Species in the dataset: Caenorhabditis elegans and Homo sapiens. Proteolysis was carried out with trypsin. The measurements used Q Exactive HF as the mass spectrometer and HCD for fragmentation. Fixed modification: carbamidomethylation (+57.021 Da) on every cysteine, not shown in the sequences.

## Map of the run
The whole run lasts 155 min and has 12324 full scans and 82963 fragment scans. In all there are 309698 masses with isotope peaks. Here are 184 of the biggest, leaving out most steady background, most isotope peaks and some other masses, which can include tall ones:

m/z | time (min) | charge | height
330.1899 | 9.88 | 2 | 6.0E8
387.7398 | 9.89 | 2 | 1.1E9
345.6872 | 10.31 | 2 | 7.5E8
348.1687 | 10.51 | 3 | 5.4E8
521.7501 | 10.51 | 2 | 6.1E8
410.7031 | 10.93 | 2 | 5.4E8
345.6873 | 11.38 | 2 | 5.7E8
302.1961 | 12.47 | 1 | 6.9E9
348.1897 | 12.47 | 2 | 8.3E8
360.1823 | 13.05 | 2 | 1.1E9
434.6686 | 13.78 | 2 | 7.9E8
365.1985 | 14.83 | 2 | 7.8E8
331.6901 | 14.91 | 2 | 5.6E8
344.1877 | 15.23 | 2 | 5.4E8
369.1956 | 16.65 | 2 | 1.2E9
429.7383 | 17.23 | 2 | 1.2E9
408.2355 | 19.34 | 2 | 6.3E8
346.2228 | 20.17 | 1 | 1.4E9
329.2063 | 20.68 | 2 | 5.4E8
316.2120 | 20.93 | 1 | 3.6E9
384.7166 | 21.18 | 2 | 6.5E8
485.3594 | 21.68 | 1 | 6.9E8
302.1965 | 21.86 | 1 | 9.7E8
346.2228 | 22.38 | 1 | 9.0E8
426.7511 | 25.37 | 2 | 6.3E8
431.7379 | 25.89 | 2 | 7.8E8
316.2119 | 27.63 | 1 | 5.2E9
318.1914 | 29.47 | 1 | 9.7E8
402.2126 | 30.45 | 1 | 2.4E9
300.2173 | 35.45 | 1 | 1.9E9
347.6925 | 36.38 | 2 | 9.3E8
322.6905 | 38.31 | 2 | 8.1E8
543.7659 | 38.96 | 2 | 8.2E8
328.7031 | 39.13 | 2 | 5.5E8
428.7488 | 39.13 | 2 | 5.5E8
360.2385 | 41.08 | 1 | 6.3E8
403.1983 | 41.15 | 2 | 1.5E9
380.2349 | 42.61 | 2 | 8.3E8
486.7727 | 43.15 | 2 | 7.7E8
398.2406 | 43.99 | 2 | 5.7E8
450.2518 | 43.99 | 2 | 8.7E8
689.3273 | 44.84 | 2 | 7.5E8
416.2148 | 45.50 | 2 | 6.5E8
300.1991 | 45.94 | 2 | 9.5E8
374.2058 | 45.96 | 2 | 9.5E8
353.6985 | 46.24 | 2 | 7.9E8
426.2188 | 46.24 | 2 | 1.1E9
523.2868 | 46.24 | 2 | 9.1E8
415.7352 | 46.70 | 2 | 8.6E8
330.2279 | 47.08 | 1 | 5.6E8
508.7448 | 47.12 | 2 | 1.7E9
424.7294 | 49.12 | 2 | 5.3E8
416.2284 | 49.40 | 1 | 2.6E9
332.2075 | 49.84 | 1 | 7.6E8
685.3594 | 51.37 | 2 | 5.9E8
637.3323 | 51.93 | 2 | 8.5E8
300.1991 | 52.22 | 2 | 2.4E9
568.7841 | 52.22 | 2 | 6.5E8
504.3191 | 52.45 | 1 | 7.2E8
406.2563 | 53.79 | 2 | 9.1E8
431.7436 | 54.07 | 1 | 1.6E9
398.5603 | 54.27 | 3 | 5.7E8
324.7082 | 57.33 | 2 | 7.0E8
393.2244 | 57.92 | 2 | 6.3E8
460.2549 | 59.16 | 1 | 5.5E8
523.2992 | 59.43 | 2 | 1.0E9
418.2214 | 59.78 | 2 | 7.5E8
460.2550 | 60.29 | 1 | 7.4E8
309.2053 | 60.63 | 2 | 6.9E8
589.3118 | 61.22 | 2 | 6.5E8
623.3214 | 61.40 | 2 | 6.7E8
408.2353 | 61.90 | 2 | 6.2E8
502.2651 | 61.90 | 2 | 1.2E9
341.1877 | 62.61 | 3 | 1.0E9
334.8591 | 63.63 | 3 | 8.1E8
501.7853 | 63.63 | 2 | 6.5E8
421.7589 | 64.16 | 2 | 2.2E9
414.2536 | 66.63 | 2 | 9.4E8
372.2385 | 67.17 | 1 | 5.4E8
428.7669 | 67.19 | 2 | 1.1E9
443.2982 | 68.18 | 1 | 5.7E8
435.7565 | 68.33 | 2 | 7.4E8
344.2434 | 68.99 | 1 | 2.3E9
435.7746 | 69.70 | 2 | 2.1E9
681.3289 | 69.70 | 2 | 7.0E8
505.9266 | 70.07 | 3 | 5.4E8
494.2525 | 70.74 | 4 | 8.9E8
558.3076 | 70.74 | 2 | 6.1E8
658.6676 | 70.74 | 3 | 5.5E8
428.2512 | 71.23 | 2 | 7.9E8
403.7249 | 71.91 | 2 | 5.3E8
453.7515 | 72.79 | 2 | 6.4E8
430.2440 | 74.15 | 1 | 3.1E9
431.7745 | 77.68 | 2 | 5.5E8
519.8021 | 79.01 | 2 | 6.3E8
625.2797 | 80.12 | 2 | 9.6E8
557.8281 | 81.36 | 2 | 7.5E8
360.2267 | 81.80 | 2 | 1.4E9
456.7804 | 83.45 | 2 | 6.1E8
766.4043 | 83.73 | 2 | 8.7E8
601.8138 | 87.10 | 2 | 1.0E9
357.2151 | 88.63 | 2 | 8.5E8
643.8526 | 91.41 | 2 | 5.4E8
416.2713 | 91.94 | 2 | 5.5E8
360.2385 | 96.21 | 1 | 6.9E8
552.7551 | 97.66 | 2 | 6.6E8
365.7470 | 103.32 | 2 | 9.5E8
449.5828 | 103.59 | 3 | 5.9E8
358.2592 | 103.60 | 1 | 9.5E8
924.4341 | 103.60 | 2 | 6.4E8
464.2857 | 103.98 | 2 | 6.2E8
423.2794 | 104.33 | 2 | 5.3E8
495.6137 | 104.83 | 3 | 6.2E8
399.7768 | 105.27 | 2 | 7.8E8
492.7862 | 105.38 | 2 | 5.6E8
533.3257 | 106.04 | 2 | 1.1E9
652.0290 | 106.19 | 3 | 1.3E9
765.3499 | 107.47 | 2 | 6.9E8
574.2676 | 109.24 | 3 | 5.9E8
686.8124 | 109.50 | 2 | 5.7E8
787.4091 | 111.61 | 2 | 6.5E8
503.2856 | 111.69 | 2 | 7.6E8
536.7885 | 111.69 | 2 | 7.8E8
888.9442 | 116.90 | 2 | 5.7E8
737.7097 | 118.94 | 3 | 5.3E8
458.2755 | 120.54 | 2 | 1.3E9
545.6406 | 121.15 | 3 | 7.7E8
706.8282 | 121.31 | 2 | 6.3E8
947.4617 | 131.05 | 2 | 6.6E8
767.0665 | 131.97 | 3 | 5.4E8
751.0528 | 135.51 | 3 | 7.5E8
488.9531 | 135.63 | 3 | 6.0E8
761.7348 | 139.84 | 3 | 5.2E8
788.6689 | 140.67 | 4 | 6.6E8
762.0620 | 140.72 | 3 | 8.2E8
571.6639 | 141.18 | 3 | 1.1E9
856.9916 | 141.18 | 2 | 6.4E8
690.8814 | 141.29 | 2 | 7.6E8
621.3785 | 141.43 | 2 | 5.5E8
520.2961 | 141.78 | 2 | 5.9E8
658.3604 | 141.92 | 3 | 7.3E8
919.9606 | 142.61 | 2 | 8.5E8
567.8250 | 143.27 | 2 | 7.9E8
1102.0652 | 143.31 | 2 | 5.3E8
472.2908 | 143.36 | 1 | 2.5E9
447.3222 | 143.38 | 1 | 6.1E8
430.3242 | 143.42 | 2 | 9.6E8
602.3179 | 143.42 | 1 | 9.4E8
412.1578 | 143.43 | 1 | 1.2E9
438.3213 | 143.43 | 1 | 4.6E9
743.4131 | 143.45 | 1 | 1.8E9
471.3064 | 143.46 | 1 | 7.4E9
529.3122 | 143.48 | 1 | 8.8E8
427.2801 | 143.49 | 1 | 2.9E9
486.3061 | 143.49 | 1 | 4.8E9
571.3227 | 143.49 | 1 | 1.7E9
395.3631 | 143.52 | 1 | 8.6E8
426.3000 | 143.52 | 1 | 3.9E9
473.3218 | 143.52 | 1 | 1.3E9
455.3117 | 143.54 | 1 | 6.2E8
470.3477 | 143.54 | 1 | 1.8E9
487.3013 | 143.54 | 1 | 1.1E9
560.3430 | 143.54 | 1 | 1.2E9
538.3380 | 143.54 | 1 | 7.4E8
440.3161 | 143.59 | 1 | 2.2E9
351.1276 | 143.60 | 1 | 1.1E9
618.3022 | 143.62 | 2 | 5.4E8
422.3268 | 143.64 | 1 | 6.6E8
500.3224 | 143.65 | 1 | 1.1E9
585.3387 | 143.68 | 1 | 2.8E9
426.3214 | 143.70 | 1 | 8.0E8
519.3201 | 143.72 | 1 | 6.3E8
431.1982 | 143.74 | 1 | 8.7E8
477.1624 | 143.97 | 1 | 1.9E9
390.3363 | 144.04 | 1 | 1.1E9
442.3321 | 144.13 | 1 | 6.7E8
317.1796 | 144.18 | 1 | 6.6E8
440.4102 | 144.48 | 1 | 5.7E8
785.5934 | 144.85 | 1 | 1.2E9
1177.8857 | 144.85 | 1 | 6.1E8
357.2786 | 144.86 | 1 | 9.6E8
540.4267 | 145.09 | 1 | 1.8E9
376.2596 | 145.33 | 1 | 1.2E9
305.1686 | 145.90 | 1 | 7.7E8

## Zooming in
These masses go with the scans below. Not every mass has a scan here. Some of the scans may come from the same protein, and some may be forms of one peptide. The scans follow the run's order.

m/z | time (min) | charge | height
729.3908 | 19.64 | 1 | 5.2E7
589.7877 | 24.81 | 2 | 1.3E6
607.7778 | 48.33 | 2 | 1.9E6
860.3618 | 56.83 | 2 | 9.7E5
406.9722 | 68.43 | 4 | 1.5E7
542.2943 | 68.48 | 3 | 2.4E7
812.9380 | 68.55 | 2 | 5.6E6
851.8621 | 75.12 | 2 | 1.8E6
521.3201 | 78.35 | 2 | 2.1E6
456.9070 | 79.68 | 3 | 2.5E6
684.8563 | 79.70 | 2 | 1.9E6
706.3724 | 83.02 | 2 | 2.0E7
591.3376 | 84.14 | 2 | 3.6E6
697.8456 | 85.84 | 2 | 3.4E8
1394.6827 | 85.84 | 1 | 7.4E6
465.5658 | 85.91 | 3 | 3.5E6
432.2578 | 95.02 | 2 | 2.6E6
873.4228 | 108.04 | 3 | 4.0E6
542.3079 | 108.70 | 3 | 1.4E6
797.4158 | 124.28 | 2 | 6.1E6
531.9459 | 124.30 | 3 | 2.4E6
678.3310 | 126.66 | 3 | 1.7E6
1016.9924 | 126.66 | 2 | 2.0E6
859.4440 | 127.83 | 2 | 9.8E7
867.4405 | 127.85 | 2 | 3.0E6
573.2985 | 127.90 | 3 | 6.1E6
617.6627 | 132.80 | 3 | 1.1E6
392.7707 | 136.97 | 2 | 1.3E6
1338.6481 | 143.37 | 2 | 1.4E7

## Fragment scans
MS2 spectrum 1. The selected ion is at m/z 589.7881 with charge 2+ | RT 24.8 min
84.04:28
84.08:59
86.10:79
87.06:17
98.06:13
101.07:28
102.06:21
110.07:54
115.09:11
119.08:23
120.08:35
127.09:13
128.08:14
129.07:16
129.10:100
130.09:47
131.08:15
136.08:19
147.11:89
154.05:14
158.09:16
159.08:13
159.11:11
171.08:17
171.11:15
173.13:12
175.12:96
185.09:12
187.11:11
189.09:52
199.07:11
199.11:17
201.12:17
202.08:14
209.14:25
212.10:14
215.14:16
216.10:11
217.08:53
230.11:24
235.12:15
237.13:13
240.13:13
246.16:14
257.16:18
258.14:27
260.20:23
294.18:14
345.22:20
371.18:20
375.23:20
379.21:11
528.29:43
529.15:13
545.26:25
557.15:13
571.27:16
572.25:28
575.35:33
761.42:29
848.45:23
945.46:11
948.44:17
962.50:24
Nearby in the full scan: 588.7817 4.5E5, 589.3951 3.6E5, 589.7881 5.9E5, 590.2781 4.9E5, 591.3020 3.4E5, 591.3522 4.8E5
Putative peptide: SENSGETVVTR - 99%
Annotated peaks: 175.12 y1 | 375.23 y3 | 575.35 y5 | 761.42 y7 | 848.45 y8 | 962.50 y9 | 217.08 b2 | 158.09 y1-NH3 | 945.46 y9-NH3 | 199.07 b2-H2O | 189.09 a2 | 84.04 immonium E-H2O | 87.06 immonium N | 102.06 immonium E

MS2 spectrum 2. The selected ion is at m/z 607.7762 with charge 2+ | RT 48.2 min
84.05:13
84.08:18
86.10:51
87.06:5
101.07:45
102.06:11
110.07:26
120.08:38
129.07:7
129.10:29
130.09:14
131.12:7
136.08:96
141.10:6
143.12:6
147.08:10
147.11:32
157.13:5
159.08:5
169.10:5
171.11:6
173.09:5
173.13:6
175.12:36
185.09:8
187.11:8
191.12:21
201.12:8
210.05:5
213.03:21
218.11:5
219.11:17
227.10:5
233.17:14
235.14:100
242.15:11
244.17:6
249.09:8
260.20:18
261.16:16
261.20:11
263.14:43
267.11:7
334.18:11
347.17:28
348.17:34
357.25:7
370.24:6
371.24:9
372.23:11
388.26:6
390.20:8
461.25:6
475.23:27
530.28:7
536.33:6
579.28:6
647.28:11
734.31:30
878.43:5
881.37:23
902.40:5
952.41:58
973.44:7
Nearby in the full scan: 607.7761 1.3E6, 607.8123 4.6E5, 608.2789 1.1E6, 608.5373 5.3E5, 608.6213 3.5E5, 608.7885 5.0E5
Putative peptide: YVAFSGDQGDR - 99%
Annotated peaks: 175.12 y1 | 347.17 y3 | 475.23 y4 | 647.28 y6 | 734.31 y7 | 881.37 y8 | 952.41 y9 | 263.14 b2 | 334.18 b3 | 235.14 a2 | 143.12 int. VA-CO | 171.11 int. VA | 191.12 int. AF-CO | 219.11 int. AF | 84.05 immonium Q-NH3 | 101.07 immonium Q | 120.08 immonium F | 136.08 immonium Y

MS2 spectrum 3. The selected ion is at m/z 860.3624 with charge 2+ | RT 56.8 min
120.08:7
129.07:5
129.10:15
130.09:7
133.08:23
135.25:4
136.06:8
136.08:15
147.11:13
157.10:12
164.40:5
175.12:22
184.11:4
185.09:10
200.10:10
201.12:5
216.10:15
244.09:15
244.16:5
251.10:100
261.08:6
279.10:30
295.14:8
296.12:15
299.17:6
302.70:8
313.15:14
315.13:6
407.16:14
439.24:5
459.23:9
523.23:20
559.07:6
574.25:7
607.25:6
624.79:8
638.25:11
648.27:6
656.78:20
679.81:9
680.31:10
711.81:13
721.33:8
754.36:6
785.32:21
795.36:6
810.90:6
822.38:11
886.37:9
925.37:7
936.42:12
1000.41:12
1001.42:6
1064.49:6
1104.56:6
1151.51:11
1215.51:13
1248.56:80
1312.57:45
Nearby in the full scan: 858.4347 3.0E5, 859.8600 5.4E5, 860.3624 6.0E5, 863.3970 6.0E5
Putative peptide: DYQPSQNTFDM[+15.9949]NSR picked at isotope +1 - 99%
Annotated peaks: 175.12 y1 | 523.23 y4 | 638.25 y5 | 785.32 y6 | 886.37 y7 | 1000.41 y8 | 1215.51 y10 | 1312.57 y11 | 656.78 y11++ | 279.10 b2 | 407.16 b3 | 459.23 y4-CH4SO | 574.25 y5-CH4SO | 936.42 y8-CH4SO | 1248.56 y11-CH4SO | 624.79 y11-CH4SO++ | 648.27 y11-NH3++ | 711.81 y12-H2O++ | 261.08 b2-H2O | 251.10 a2 | 157.10 int. PS-CO | 185.09 int. PS | 216.10 int. SQ | 295.14 int. QPS-H2O | 313.15 int. QPS | 120.08 immonium F | 136.08 immonium Y

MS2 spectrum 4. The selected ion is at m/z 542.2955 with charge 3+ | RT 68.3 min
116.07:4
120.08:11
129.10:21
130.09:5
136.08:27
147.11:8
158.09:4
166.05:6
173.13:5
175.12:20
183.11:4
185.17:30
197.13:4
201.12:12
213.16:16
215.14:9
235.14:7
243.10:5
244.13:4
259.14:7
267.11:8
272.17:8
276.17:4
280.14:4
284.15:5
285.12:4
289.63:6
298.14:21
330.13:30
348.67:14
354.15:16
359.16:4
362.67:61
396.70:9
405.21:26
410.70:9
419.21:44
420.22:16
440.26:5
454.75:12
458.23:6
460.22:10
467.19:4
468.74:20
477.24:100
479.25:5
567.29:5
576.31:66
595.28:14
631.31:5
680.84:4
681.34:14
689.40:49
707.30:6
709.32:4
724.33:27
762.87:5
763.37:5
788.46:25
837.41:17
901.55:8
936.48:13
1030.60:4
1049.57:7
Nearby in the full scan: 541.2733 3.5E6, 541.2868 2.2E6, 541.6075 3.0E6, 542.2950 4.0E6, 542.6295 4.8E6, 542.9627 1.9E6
Putative peptide: KDDVHEIVLVGGSTR - 99%
Annotated peaks: 175.12 y1 | 276.17 y2 | 420.22 y4 | 477.24 y5 | 576.31 y6 | 689.40 y7 | 788.46 y8 | 901.55 y9 | 1030.60 y10 | 244.13 b2 | 359.16 b3 | 458.23 b4 | 595.28 b5 | 298.14 b5++ | 724.33 b6 | 362.67 b6++ | 837.41 b7 | 419.21 b7++ | 936.48 b8 | 468.74 b8++ | 1049.57 b9 | 158.09 y1-NH3 | 259.14 y2-NH3 | 289.63 b5-NH3++ | 707.30 b6-NH3 | 354.15 b6-NH3++ | 410.70 b7-NH3++ | 567.29 a5 | 185.17 int. IV-CO | 213.16 int. IV | 267.11 int. HE | 330.13 int. DDV | 467.19 int. DDVH

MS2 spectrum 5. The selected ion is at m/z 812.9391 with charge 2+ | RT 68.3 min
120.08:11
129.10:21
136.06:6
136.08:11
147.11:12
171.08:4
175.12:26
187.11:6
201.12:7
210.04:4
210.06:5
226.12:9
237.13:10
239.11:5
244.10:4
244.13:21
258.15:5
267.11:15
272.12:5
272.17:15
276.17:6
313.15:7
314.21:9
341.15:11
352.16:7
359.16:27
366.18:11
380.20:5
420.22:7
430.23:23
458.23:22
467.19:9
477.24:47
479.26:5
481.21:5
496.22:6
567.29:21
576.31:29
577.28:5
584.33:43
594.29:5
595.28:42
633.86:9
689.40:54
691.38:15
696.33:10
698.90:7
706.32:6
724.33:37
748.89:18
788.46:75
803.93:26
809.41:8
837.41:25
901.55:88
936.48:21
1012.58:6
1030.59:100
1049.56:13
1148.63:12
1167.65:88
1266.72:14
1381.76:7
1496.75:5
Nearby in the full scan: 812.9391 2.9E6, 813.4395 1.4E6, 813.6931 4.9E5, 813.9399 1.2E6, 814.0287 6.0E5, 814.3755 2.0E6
Same neutral mass as scan 4, at another charge and at about the same time. Shared peaks include scan 4's y2, y4, y5, y6, y7, y8, y9 and y10.
Putative peptide: KDDVHEIVLVGGSTR - 99%
Annotated peaks: 175.12 y1 | 276.17 y2 | 420.22 y4 | 477.24 y5 | 576.31 y6 | 689.40 y7 | 788.46 y8 | 901.55 y9 | 1030.59 y10 | 1167.65 y11 | 584.33 y11++ | 1266.72 y12 | 633.86 y12++ | 691.38 y13++ | 748.89 y14++ | 244.13 b2 | 359.16 b3 | 458.23 b4 | 595.28 b5 | 724.33 b6 | 837.41 b7 | 936.48 b8 | 1049.56 b9 | 1148.63 b10 | 1012.58 y10-H2O | 226.12 b2-H2O | 341.15 b3-H2O | 577.28 b5-H2O | 706.32 b6-H2O | 430.23 a4 | 567.29 a5 | 696.33 a6 | 809.41 a7 | 803.93 parent-H2O++ | 237.13 int. VH | 239.11 int. HE-CO | 267.11 int. HE | 352.16 int. DVH | 366.18 int. VHE | 380.20 int. HEI | 467.19 int. DDVH | 479.26 int. VHEI | 481.21 int. DVHE

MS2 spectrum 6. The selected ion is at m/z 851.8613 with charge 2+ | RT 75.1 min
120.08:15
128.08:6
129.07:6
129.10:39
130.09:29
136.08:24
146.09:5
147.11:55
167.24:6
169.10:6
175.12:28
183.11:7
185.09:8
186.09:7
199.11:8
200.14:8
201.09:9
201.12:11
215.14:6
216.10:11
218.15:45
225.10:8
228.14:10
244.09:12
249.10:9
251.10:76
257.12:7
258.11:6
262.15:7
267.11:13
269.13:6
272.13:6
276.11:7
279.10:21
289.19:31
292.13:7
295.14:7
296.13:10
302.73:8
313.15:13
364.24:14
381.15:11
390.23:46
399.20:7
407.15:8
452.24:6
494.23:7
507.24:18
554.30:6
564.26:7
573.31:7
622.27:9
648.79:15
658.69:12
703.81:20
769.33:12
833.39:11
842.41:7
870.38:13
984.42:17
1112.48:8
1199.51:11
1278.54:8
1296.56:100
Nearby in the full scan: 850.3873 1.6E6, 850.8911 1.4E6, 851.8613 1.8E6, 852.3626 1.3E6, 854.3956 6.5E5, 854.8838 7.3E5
Putative peptide: DYQPSQNTFDMNSR - 99%
Annotated peaks: 175.12 y1 | 262.15 y2 | 507.24 y4 | 622.27 y5 | 769.33 y6 | 870.38 y7 | 984.42 y8 | 1112.48 y9 | 1199.51 y10 | 1296.56 y11 | 648.79 y11++ | 279.10 b2 | 407.15 b3 | 1278.54 y11-H2O | 703.81 y12-H2O++ | 251.10 a2 | 185.09 int. PS | 216.10 int. SQ | 295.14 int. QPS-H2O | 313.15 int. QPS | 120.08 immonium F | 136.08 immonium Y

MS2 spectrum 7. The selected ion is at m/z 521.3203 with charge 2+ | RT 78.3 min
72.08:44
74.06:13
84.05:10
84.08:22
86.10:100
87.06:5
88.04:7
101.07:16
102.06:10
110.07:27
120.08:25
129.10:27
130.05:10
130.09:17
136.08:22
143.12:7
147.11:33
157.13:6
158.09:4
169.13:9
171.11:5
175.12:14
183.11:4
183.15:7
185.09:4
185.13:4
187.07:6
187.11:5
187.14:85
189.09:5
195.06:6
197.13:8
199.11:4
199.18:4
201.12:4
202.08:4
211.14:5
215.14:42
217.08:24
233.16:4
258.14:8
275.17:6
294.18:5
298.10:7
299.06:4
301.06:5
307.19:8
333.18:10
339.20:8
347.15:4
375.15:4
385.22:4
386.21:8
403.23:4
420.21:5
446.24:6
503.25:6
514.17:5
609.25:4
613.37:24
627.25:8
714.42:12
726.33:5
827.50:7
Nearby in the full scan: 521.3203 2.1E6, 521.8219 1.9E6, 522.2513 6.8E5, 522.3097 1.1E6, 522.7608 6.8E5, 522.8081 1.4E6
Putative peptide: TLITPLQQK - 99%
Annotated peaks: 147.11 y1 | 275.17 y2 | 403.23 y3 | 613.37 y5 | 307.19 y5++ | 714.42 y6 | 827.50 y7 | 215.14 b2 | 129.10 y1-H2O | 130.09 y1-NH3 | 258.14 y2-NH3 | 385.22 y3-H2O | 386.21 y3-NH3 | 197.13 b2-H2O | 74.06 a1 | 187.14 a2 | 171.11 int. TP-CO | 183.15 int. PL-CO | 199.11 int. TP | 211.14 int. PL | 339.20 int. PLQ | 84.05 immonium Q-NH3 | 84.08 immonium K-NH3 | 86.10 immonium L/I | 101.07 immonium Q

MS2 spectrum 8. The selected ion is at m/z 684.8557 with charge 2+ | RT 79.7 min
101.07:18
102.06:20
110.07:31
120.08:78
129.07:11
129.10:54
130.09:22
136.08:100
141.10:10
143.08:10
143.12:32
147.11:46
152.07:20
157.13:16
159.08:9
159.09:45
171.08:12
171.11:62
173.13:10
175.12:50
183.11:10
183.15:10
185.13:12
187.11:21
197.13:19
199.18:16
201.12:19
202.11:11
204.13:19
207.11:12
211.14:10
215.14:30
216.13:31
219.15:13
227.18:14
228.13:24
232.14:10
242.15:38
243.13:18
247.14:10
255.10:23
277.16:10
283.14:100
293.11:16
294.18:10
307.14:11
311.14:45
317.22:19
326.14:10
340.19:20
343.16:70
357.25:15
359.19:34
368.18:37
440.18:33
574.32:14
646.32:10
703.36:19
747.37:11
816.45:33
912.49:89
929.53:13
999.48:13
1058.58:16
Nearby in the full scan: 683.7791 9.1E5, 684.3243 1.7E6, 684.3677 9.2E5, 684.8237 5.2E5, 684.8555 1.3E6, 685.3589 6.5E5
Putative peptide: FYEILESKPDK - 99%
Annotated peaks: 147.11 y1 | 359.19 y3 | 574.32 y5 | 703.36 y6 | 929.53 y8 | 1058.58 y9 | 311.14 b2 | 440.18 b3 | 129.10 y1-H2O | 130.09 y1-NH3 | 283.14 a2 | 102.06 immonium E | 120.08 immonium F | 136.08 immonium Y

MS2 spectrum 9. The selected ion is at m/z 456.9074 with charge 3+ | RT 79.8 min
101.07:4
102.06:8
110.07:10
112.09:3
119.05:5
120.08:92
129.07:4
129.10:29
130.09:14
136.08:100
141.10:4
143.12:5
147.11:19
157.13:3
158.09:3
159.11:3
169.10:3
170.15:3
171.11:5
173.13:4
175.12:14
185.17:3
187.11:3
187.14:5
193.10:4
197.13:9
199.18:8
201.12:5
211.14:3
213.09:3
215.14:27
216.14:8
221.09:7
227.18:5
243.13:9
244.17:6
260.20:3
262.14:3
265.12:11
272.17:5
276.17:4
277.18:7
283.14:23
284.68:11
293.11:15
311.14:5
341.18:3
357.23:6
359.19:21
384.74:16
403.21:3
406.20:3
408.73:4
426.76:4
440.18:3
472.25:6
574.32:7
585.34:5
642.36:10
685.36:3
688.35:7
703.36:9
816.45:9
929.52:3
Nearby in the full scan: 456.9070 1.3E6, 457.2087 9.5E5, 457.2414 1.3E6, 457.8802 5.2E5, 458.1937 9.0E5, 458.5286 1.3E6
Same neutral mass as scan 8, at another charge and at about the same time. Recurring here: scan 8's b2, b3, y1, y3, y5 and y6.
Putative peptide: FYEILESKPDK - 99%
Annotated peaks: 147.11 y1 | 262.14 y2 | 359.19 y3 | 574.32 y5 | 703.36 y6 | 816.45 y7 | 408.73 y7++ | 311.14 b2 | 440.18 b3 | 129.10 y1-H2O | 130.09 y1-NH3 | 341.18 y3-H2O | 685.36 y6-H2O | 283.14 a2 | 199.18 int. IL-CO | 213.09 int. PD | 215.14 int. EI-CO | 216.14 int. SK | 227.18 int. IL | 243.13 int. EI | 265.12 int. YE-CO | 293.11 int. YE | 406.20 int. YEI | 102.06 immonium E | 120.08 immonium F | 136.08 immonium Y

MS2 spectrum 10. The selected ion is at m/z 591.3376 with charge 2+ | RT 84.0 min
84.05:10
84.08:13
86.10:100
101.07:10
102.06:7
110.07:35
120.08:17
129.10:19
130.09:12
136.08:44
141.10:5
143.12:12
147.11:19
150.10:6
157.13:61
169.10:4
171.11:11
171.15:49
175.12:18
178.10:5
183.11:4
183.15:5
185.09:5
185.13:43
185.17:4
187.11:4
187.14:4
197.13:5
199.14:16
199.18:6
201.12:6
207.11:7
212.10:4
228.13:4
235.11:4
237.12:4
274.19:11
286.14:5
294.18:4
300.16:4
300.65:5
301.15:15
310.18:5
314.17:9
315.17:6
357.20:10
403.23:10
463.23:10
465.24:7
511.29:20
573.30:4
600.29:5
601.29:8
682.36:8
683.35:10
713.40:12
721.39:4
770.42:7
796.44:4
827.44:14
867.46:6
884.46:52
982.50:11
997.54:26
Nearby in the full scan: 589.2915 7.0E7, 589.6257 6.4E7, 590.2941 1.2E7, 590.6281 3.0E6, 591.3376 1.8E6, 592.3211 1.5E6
Putative peptide: AILGGGPNVEVR - 99%
Annotated peaks: 175.12 y1 | 274.19 y2 | 403.23 y3 | 713.40 y6 | 357.20 y6++ | 770.42 y7 | 827.44 y8 | 884.46 y9 | 997.54 y10 | 185.13 b2 | 157.13 a2 | 143.12 int. LG-CO | 171.11 int. LG | 212.10 int. PN | 228.13 int. LGG | 84.05 immonium E-H2O | 86.10 immonium L/I | 102.06 immonium E

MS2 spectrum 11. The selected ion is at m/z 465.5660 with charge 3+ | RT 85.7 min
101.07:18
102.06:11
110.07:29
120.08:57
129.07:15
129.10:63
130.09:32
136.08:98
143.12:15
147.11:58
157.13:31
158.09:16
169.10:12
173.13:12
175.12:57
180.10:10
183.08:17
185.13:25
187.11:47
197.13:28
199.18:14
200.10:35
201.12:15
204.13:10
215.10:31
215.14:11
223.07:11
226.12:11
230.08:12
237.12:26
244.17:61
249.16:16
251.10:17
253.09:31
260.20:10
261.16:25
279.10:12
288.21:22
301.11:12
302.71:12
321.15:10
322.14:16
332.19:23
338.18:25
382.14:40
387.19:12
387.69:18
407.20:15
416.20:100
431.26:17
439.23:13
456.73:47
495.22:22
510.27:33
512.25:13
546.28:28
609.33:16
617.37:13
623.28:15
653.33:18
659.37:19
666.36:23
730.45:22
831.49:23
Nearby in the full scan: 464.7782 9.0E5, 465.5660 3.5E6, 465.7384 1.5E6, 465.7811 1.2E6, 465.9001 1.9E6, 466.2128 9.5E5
Putative peptide: LASDYDALDVANK - 99%
Annotated peaks: 147.11 y1 | 261.16 y2 | 332.19 y3 | 431.26 y4 | 546.28 y5 | 659.37 y6 | 185.13 b2 | 387.19 b4 | 129.10 y1-H2O | 130.09 y1-NH3 | 157.13 a2 | 244.17 a3 | 136.08 immonium Y

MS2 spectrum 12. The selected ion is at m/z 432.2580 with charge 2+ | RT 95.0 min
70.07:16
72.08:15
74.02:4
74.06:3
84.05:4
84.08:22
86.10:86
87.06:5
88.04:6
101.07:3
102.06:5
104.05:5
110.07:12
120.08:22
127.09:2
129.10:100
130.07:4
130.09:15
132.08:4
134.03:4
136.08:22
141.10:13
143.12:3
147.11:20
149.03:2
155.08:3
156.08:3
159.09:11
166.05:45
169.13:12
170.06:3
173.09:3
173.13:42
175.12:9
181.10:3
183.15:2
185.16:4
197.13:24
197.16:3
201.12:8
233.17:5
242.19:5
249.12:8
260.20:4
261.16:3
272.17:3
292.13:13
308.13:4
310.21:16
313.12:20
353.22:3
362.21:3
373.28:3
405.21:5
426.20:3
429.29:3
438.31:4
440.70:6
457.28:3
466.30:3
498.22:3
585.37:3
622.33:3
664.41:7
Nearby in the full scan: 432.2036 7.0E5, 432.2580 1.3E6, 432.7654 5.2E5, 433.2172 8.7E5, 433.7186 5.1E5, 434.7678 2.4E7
Putative peptide: KIVPFIM[+15.9949] - 90%
Annotated peaks: 166.05 y1 | 426.20 y3 | 622.33 y5 | 242.19 b2 | 438.31 b4 | 585.37 b5 | 102.06 y1-CH4SO | 362.21 y3-CH4SO | 310.21 int. IVP | 457.28 int. IVPF | 70.07 immonium P | 72.08 immonium V | 84.08 immonium K-NH3 | 86.10 immonium L/I | 104.05 immonium M | 120.08 immonium F

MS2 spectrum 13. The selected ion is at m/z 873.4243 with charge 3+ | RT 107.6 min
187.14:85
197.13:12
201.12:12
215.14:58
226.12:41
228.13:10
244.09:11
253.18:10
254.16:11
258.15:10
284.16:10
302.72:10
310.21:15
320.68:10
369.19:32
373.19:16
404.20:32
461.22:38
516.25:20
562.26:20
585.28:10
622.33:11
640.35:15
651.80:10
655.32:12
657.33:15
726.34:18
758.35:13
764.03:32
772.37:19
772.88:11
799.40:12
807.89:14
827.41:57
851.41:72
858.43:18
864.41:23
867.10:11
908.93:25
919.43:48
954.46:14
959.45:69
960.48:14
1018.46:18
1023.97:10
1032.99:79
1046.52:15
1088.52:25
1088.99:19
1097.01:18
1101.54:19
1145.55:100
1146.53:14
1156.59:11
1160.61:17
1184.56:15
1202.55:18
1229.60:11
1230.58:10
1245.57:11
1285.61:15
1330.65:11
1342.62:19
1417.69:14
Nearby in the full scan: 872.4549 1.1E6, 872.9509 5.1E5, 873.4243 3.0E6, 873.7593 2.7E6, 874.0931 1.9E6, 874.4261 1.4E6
Putative peptide: TLNPQFTDSATEATVICEPRPDR - 99%
Annotated peaks: 640.35 y5 | 320.68 y5++ | 657.33 y11++ | 772.37 y13++ | 807.89 y14++ | 851.41 y15++ | 908.93 y16++ | 959.45 y17++ | 1032.99 y18++ | 1097.01 y19++ | 1145.55 y20++ | 764.03 y20+++ | 1202.55 y21++ | 215.14 b2 | 369.19 y3-H2O | 622.33 y5-H2O | 799.40 y14-NH3++ | 1023.97 y18-H2O++ | 1088.52 y19-NH3++ | 197.13 b2-H2O | 187.14 a2 | 201.12 int. TV | 226.12 int. PQ | 228.13 int. LN | 254.16 int. PR | 373.19 int. PQF

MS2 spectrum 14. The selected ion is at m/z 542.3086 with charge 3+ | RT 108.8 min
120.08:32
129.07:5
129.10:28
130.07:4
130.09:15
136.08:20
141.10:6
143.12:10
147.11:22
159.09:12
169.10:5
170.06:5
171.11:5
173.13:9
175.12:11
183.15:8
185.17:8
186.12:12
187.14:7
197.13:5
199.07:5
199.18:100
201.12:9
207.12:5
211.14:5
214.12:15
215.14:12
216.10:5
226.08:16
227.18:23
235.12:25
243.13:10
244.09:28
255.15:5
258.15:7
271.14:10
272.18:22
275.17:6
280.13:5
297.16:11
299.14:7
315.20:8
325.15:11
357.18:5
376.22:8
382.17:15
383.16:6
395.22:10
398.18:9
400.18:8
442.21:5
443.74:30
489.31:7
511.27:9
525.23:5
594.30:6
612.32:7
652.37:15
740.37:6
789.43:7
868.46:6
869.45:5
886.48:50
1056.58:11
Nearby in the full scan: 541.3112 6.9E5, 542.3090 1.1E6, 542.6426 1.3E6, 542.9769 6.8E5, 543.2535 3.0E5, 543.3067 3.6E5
Putative peptide: LIENVGIPHYLTQK - 99%
Annotated peaks: 147.11 y1 | 275.17 y2 | 376.22 y3 | 489.31 y4 | 652.37 y5 | 789.43 y6 | 395.22 y6++ | 886.48 y7 | 443.74 y7++ | 1056.58 y9 | 227.18 b2 | 129.10 y1-H2O | 130.09 y1-NH3 | 258.15 y2-NH3 | 868.46 y7-H2O | 869.45 y7-NH3 | 199.18 a2 | 143.12 int. GI-CO | 171.11 int. GI | 183.15 int. IP-CO | 186.12 int. NV-CO | 187.14 int. LT-CO | 197.13 int. LT-H2O | 207.12 int. PH-CO | 211.14 int. IP | 214.12 int. NV | 215.14 int. LT | 216.10 int. EN-CO | 226.08 int. EN-H2O | 235.12 int. PH | 243.13 int. IE | 244.09 int. EN | 271.14 int. NVG | 357.18 int. IEN | 398.18 int. PHY | 511.27 int. IPHY | 612.32 int. PHYLT | 740.37 int. PHYLTQ | 136.08 immonium Y

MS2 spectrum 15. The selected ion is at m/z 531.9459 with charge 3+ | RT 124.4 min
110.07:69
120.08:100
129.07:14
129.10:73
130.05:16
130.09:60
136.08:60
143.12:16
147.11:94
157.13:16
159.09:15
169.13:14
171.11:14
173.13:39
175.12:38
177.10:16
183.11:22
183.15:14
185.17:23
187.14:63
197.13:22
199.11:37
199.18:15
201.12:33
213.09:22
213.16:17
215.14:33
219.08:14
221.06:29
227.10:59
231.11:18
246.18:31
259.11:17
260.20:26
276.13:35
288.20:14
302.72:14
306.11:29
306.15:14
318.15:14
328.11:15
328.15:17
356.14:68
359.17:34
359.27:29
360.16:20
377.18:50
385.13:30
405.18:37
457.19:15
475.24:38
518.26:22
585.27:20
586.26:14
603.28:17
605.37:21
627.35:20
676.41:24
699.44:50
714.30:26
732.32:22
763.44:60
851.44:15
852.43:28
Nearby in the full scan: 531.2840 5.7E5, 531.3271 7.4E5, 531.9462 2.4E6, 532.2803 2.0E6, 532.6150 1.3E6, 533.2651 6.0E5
Putative peptide: QFTPEEVSAM[+15.9949]VLVK - 99%
Annotated peaks: 147.11 y1 | 246.18 y2 | 359.27 y3 | 605.37 y5 | 676.41 y6 | 763.44 y7 | 276.13 b2 | 377.18 b3 | 603.28 b5 | 732.32 b6 | 129.10 y1-H2O | 130.09 y1-NH3 | 699.44 y7-CH4SO | 259.11 b2-NH3 | 359.17 b3-H2O | 360.16 b3-NH3 | 585.27 b5-H2O | 714.30 b6-H2O | 306.11 int. SAM[+15.9949] | 318.15 int. AM[+15.9949]V | 328.15 int. TPE | 356.14 int. PEE | 405.18 int. VSAM[+15.9949] | 457.19 int. TPEE | 120.08 immonium F

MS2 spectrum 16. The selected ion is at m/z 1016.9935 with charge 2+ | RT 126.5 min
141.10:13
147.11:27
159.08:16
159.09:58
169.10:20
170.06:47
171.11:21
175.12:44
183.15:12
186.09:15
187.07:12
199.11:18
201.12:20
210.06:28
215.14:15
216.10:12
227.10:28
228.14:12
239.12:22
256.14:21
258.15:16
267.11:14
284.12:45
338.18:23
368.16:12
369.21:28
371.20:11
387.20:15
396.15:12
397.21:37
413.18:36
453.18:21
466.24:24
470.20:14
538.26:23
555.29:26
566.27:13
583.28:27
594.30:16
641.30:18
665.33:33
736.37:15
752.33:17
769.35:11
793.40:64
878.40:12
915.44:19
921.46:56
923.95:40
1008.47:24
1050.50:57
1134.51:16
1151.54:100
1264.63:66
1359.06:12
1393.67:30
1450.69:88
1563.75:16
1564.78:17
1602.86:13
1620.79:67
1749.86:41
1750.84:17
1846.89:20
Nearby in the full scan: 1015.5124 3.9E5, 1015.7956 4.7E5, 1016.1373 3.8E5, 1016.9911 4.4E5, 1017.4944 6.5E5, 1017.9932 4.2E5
Putative peptide: WPEGLGELTEQGAAQQYR - 99%
Annotated peaks: 175.12 y1 | 338.18 y2 | 466.24 y3 | 594.30 y4 | 665.33 y5 | 736.37 y6 | 793.40 y7 | 921.46 y8 | 1050.50 y9 | 1151.54 y10 | 1264.63 y11 | 1393.67 y12 | 1450.69 y13 | 1620.79 y15 | 1749.86 y16 | 1846.89 y17 | 923.95 y17++ | 413.18 b3 | 470.20 b4 | 583.28 b5 | 769.35 b7 | 1134.51 y10-NH3 | 915.44 y17-NH3++ | 256.14 a2 | 1008.47 parent-NH3++ | 159.08 int. EG-CO | 171.11 int. GL | 186.09 int. QG | 187.07 int. EG | 199.11 int. PE-CO | 215.14 int. LT | 227.10 int. PE | 228.14 int. GLG | 397.21 int. PEGL | 159.09 immonium W

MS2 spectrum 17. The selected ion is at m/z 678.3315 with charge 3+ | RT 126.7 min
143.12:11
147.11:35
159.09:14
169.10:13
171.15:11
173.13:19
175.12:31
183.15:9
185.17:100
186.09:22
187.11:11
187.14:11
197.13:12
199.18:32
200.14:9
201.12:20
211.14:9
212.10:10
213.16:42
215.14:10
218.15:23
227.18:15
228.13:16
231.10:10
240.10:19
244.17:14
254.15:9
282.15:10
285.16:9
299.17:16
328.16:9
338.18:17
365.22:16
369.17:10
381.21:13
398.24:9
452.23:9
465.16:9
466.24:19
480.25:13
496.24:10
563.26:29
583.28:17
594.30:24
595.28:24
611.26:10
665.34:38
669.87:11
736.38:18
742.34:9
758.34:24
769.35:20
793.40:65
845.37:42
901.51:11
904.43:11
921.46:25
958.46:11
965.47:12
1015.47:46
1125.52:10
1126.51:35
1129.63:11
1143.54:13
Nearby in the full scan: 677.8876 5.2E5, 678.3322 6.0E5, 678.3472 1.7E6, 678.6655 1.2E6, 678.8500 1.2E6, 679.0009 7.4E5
The same neutral mass as scan 16, in a different charge state and at about the same time. Recurring here: that scan's y1, y2, y3, y4, y5, y6, y7 and y8.
Putative peptide: WPEGLGELTEQGAAQQYR - 99%
Annotated peaks: 175.12 y1 | 338.18 y2 | 466.24 y3 | 594.30 y4 | 665.34 y5 | 736.38 y6 | 793.40 y7 | 921.46 y8 | 769.35 b7 | 904.43 y8-NH3 | 965.47 b9-H2O | 228.13 int. GLG | 328.16 int. AQQ | 159.09 immonium W

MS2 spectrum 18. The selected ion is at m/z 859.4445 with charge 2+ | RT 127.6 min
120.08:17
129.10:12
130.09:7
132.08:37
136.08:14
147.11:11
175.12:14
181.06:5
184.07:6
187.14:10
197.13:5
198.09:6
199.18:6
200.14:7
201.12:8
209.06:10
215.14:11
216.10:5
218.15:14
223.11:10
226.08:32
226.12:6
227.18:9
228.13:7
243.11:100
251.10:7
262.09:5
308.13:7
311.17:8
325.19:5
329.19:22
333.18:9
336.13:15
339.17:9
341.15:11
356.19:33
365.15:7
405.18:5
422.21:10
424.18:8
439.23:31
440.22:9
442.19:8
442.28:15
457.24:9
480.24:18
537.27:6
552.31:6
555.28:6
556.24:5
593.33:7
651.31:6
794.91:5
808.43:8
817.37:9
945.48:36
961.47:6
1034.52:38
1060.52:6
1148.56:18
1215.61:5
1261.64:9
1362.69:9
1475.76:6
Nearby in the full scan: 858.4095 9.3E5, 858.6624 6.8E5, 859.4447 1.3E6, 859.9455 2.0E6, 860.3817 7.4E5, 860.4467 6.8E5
Putative peptide: NQLTINPENTIFDAK - 99%
Annotated peaks: 147.11 y1 | 218.15 y2 | 333.18 y3 | 480.24 y4 | 593.33 y5 | 808.43 y7 | 1034.52 y9 | 1148.56 y10 | 1261.64 y11 | 1362.69 y12 | 1475.76 y13 | 243.11 b2 | 356.19 b3 | 457.24 b4 | 129.10 y1-H2O | 130.09 y1-NH3 | 200.14 y2-H2O | 201.12 y2-NH3 | 226.08 b2-NH3 | 339.17 b3-NH3 | 439.23 b4-H2O | 440.22 b4-NH3 | 552.31 b5-H2O | 187.14 int. LT-CO | 197.13 int. LT-H2O | 198.09 int. NT-H2O | 215.14 int. LT | 216.10 int. NT | 228.13 int. IN | 325.19 int. INP | 341.15 int. NPE | 442.19 int. PENT | 555.28 int. PENTI | 120.08 immonium F

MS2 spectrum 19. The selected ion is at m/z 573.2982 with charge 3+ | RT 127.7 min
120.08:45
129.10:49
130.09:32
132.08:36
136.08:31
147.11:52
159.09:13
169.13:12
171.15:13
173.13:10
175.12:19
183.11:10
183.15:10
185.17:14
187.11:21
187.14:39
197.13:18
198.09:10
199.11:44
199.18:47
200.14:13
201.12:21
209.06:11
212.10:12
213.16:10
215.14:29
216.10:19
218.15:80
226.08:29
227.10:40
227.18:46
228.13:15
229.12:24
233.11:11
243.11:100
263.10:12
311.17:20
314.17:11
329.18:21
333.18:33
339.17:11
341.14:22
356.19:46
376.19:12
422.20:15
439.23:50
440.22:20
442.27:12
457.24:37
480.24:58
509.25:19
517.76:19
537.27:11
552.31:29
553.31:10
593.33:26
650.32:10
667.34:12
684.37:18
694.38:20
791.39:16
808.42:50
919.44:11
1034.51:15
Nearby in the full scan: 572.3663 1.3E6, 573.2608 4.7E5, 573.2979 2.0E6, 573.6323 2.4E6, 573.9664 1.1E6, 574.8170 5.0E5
Same neutral mass as scan 18, in a different charge state and at about the same time. Shared peaks include scan 18's b4, y1, y2, y3, y4, y5, y7 and y9.
Putative peptide: NQLTINPENTIFDAK - 99%
Annotated peaks: 147.11 y1 | 218.15 y2 | 333.18 y3 | 480.24 y4 | 593.33 y5 | 694.38 y6 | 808.42 y7 | 1034.51 y9 | 517.76 y9++ | 243.11 b2 | 356.19 b3 | 457.24 b4 | 684.37 b6 | 129.10 y1-H2O | 130.09 y1-NH3 | 200.14 y2-H2O | 201.12 y2-NH3 | 791.39 y7-NH3 | 509.25 y9-NH3++ | 226.08 b2-NH3 | 339.17 b3-NH3 | 439.23 b4-H2O | 440.22 b4-NH3 | 552.31 b5-H2O | 667.34 b6-NH3 | 187.14 int. LT-CO | 197.13 int. LT-H2O | 198.09 int. NT-H2O | 199.11 int. PE-CO | 212.10 int. NP | 215.14 int. LT | 216.10 int. NT | 227.10 int. PE | 228.13 int. IN | 263.10 int. FD | 311.17 int. TIN-H2O | 329.18 int. TIN | 341.14 int. NPE | 376.19 int. IFD | 442.27 int. LTIN | 120.08 immonium F

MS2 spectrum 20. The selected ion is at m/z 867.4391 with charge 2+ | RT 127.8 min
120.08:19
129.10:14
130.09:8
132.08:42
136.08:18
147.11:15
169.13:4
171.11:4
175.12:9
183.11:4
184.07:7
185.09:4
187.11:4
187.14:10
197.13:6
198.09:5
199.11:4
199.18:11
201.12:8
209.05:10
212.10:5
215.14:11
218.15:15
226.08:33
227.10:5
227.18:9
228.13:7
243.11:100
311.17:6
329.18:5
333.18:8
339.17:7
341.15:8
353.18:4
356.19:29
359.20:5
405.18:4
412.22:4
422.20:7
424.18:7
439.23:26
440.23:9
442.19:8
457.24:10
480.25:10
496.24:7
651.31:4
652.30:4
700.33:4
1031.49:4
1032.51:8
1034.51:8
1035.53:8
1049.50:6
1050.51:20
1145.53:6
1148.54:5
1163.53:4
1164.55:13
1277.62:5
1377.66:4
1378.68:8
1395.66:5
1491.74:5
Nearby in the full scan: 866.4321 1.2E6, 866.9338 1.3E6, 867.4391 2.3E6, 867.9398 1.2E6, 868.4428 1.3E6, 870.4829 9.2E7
Relative to scan 18, this peptide measures about 15.99 Da heavier. The peaks in common include scan 18's b2, b3, b4, y1, y2, y3 and y4. Shifted by that mass: scan 18's y9 to 1050.51, y10 to 1164.55, y12 to 1378.68.
Putative peptide: NQLTINP[+15.9949]ENTIFDAK - 70%
Annotated peaks: 147.11 y1 | 218.15 y2 | 333.18 y3 | 480.25 y4 | 1050.51 y9 | 1164.55 y10 | 1378.68 y12 | 243.11 b2 | 356.19 b3 | 457.24 b4 | 129.10 y1-H2O | 130.09 y1-NH3 | 201.12 y2-NH3 | 1032.51 y9-H2O | 226.08 b2-NH3 | 339.17 b3-NH3 | 439.23 b4-H2O | 187.14 int. LT-CO | 197.13 int. LT-H2O | 215.14 int. LT | 228.13 int. IN | 311.17 int. TIN-H2O | 329.18 int. TIN | 120.08 immonium F

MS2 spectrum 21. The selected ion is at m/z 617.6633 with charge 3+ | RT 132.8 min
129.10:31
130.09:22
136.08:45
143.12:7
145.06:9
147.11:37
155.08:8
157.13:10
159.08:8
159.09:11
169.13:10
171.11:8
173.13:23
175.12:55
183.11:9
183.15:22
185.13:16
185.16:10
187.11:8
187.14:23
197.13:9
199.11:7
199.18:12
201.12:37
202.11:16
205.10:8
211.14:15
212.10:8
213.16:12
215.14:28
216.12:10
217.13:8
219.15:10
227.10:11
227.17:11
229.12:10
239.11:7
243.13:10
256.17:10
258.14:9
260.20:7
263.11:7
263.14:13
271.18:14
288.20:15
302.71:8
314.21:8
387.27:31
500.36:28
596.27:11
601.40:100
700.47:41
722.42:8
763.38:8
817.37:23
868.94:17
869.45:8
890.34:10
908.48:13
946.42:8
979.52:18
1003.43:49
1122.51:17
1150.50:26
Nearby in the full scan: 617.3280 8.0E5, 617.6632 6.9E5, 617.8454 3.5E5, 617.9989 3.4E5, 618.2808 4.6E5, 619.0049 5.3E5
Putative peptide: ISERTDDEGFVTLVLR picked at isotope +1 - 99%
Annotated peaks: 175.12 y1 | 288.20 y2 | 387.27 y3 | 500.36 y4 | 601.40 y5 | 700.47 y6 | 868.94 y15++ | 201.12 b2 | 817.37 b7 | 946.42 b8 | 1003.43 b9 | 1150.50 b10 | 271.18 y2-NH3 | 183.11 b2-H2O | 173.13 a2 | 1122.51 a10 | 185.16 int. LV-CO | 187.14 int. TL-CO | 197.13 int. TL-H2O | 205.10 int. GF | 213.16 int. LV | 215.14 int. TL | 314.21 int. VTL

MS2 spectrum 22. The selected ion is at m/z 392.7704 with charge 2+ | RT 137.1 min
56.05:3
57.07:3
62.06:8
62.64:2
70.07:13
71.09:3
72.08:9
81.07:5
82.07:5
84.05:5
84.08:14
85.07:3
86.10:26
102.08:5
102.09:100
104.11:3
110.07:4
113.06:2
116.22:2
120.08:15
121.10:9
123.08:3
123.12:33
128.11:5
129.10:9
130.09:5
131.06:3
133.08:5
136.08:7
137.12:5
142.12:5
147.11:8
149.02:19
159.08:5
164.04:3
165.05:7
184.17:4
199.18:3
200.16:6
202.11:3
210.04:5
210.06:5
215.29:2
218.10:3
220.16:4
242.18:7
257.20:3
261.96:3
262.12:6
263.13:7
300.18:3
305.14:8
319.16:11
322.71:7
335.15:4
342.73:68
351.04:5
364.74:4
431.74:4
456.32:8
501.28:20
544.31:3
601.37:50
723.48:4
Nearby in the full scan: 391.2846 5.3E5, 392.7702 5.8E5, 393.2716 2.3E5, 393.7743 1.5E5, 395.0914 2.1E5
Putative peptide: no peptide assigned

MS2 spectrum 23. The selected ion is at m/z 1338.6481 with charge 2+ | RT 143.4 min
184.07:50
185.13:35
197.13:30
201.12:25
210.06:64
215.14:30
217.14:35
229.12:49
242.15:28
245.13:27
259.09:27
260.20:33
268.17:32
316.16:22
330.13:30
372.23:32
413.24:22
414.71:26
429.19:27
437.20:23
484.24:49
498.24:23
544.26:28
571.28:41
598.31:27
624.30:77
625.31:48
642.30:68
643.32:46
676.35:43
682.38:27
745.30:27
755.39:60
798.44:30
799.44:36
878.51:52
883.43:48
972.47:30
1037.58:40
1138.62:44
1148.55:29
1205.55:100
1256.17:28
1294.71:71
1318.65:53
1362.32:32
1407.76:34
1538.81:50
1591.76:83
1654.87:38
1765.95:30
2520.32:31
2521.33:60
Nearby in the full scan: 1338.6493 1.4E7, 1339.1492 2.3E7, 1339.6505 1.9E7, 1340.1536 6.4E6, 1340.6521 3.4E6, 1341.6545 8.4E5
Putative peptide: TIEEAVEEAISWLGSNAEASAEELK - 90%
Annotated peaks: 260.20 y2 | 676.35 y6 | 1148.55 y11 | 1205.55 y12 | 1318.65 y13 | 1591.76 y15 | 215.14 b2 | 544.26 b5 | 197.13 b2-H2O | 625.31 b6-H2O | 330.13 int. EEA | 429.19 int. EEAV

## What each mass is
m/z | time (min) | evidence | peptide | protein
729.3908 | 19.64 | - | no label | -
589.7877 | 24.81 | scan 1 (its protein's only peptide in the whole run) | SENSGETVVTR | aat-4 (rests on one peptide)
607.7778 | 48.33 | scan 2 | YVAFSGDQGDR | hsp-3
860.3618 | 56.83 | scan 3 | DYQPSQNTFDM[+15.9949]NSR picked at isotope +1 | uaf-1
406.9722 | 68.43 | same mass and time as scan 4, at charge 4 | KDDVHEIVLVGGSTR | hsp-3
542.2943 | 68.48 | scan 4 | KDDVHEIVLVGGSTR | hsp-3
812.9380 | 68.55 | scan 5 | KDDVHEIVLVGGSTR | hsp-3
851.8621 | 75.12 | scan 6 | DYQPSQNTFDMNSR | uaf-1
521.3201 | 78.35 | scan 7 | TLITPLQQK | rpl-23A.2 (or a close relative)
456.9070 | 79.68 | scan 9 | FYEILESKPDK | npp-1
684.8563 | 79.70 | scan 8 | FYEILESKPDK | npp-1
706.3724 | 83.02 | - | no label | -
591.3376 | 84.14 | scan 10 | AILGGGPNVEVR | npp-1
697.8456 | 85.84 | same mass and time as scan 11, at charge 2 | LASDYDALDVANK | rpl-23A.2
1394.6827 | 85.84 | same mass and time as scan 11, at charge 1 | LASDYDALDVANK | rpl-23A.2
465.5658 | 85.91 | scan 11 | LASDYDALDVANK | rpl-23A.2
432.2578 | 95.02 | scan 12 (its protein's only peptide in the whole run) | KIVPFIM[+15.9949] | tyr-5 (rests on one peptide)
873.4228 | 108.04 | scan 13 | TLNPQFTDSATEATVICEPRPDR | Endo/exonuclease/phosphatase domain-containing protein (O44527)
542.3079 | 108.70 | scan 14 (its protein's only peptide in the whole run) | LIENVGIPHYLTQK | Uncharacterized protein (Q95YA4) (rests on one peptide)
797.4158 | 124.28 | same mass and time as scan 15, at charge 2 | QFTPEEVSAM[+15.9949]VLVK | hsp-3
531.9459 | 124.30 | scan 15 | QFTPEEVSAM[+15.9949]VLVK | hsp-3
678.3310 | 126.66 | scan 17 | WPEGLGELTEQGAAQQYR | pho-5
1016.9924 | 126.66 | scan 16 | WPEGLGELTEQGAAQQYR | pho-5
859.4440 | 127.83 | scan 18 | NQLTINPENTIFDAK | hsp-3 (or a close relative)
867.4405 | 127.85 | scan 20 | NQLTINP[+15.9949]ENTIFDAK (uncertain) | hsp-3 (or a close relative), if the peptide is right
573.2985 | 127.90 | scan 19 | NQLTINPENTIFDAK | hsp-3 (or a close relative)
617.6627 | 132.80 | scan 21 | ISERTDDEGFVTLVLR picked at isotope +1 | npp-1
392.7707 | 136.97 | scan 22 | no label | -
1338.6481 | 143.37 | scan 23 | TIEEAVEEAISWLGSNAEASAEELK | hsp-3

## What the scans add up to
- Scans 2, 4, 5, 15, 18, 19 and 23: 5 peptides of Heat shock 70 kDa protein C (hsp-3, P27420). These scans cover residues 70-80, 88-102, 144-157, 358-372 and 598-622 of its 661 residues. 1 of the peptides could also come from a close relative. Scan 20 may belong here too.
- Scans 7 and 11: 2 peptides of Large ribosomal subunit protein uL23B (rpl-23A.2, Q20647). These scans cover residues 116-124 and 130-142 of its 146 residues. 1 of the peptides could also come from a close relative.
- Scans 8, 9, 10 and 21: 3 peptides of Nucleoporin Nup54 alpha-helical domain-containing protein (npp-1, Q9U3B9). These scans cover residues 320-335, 356-367 and 576-586 of its 639 residues.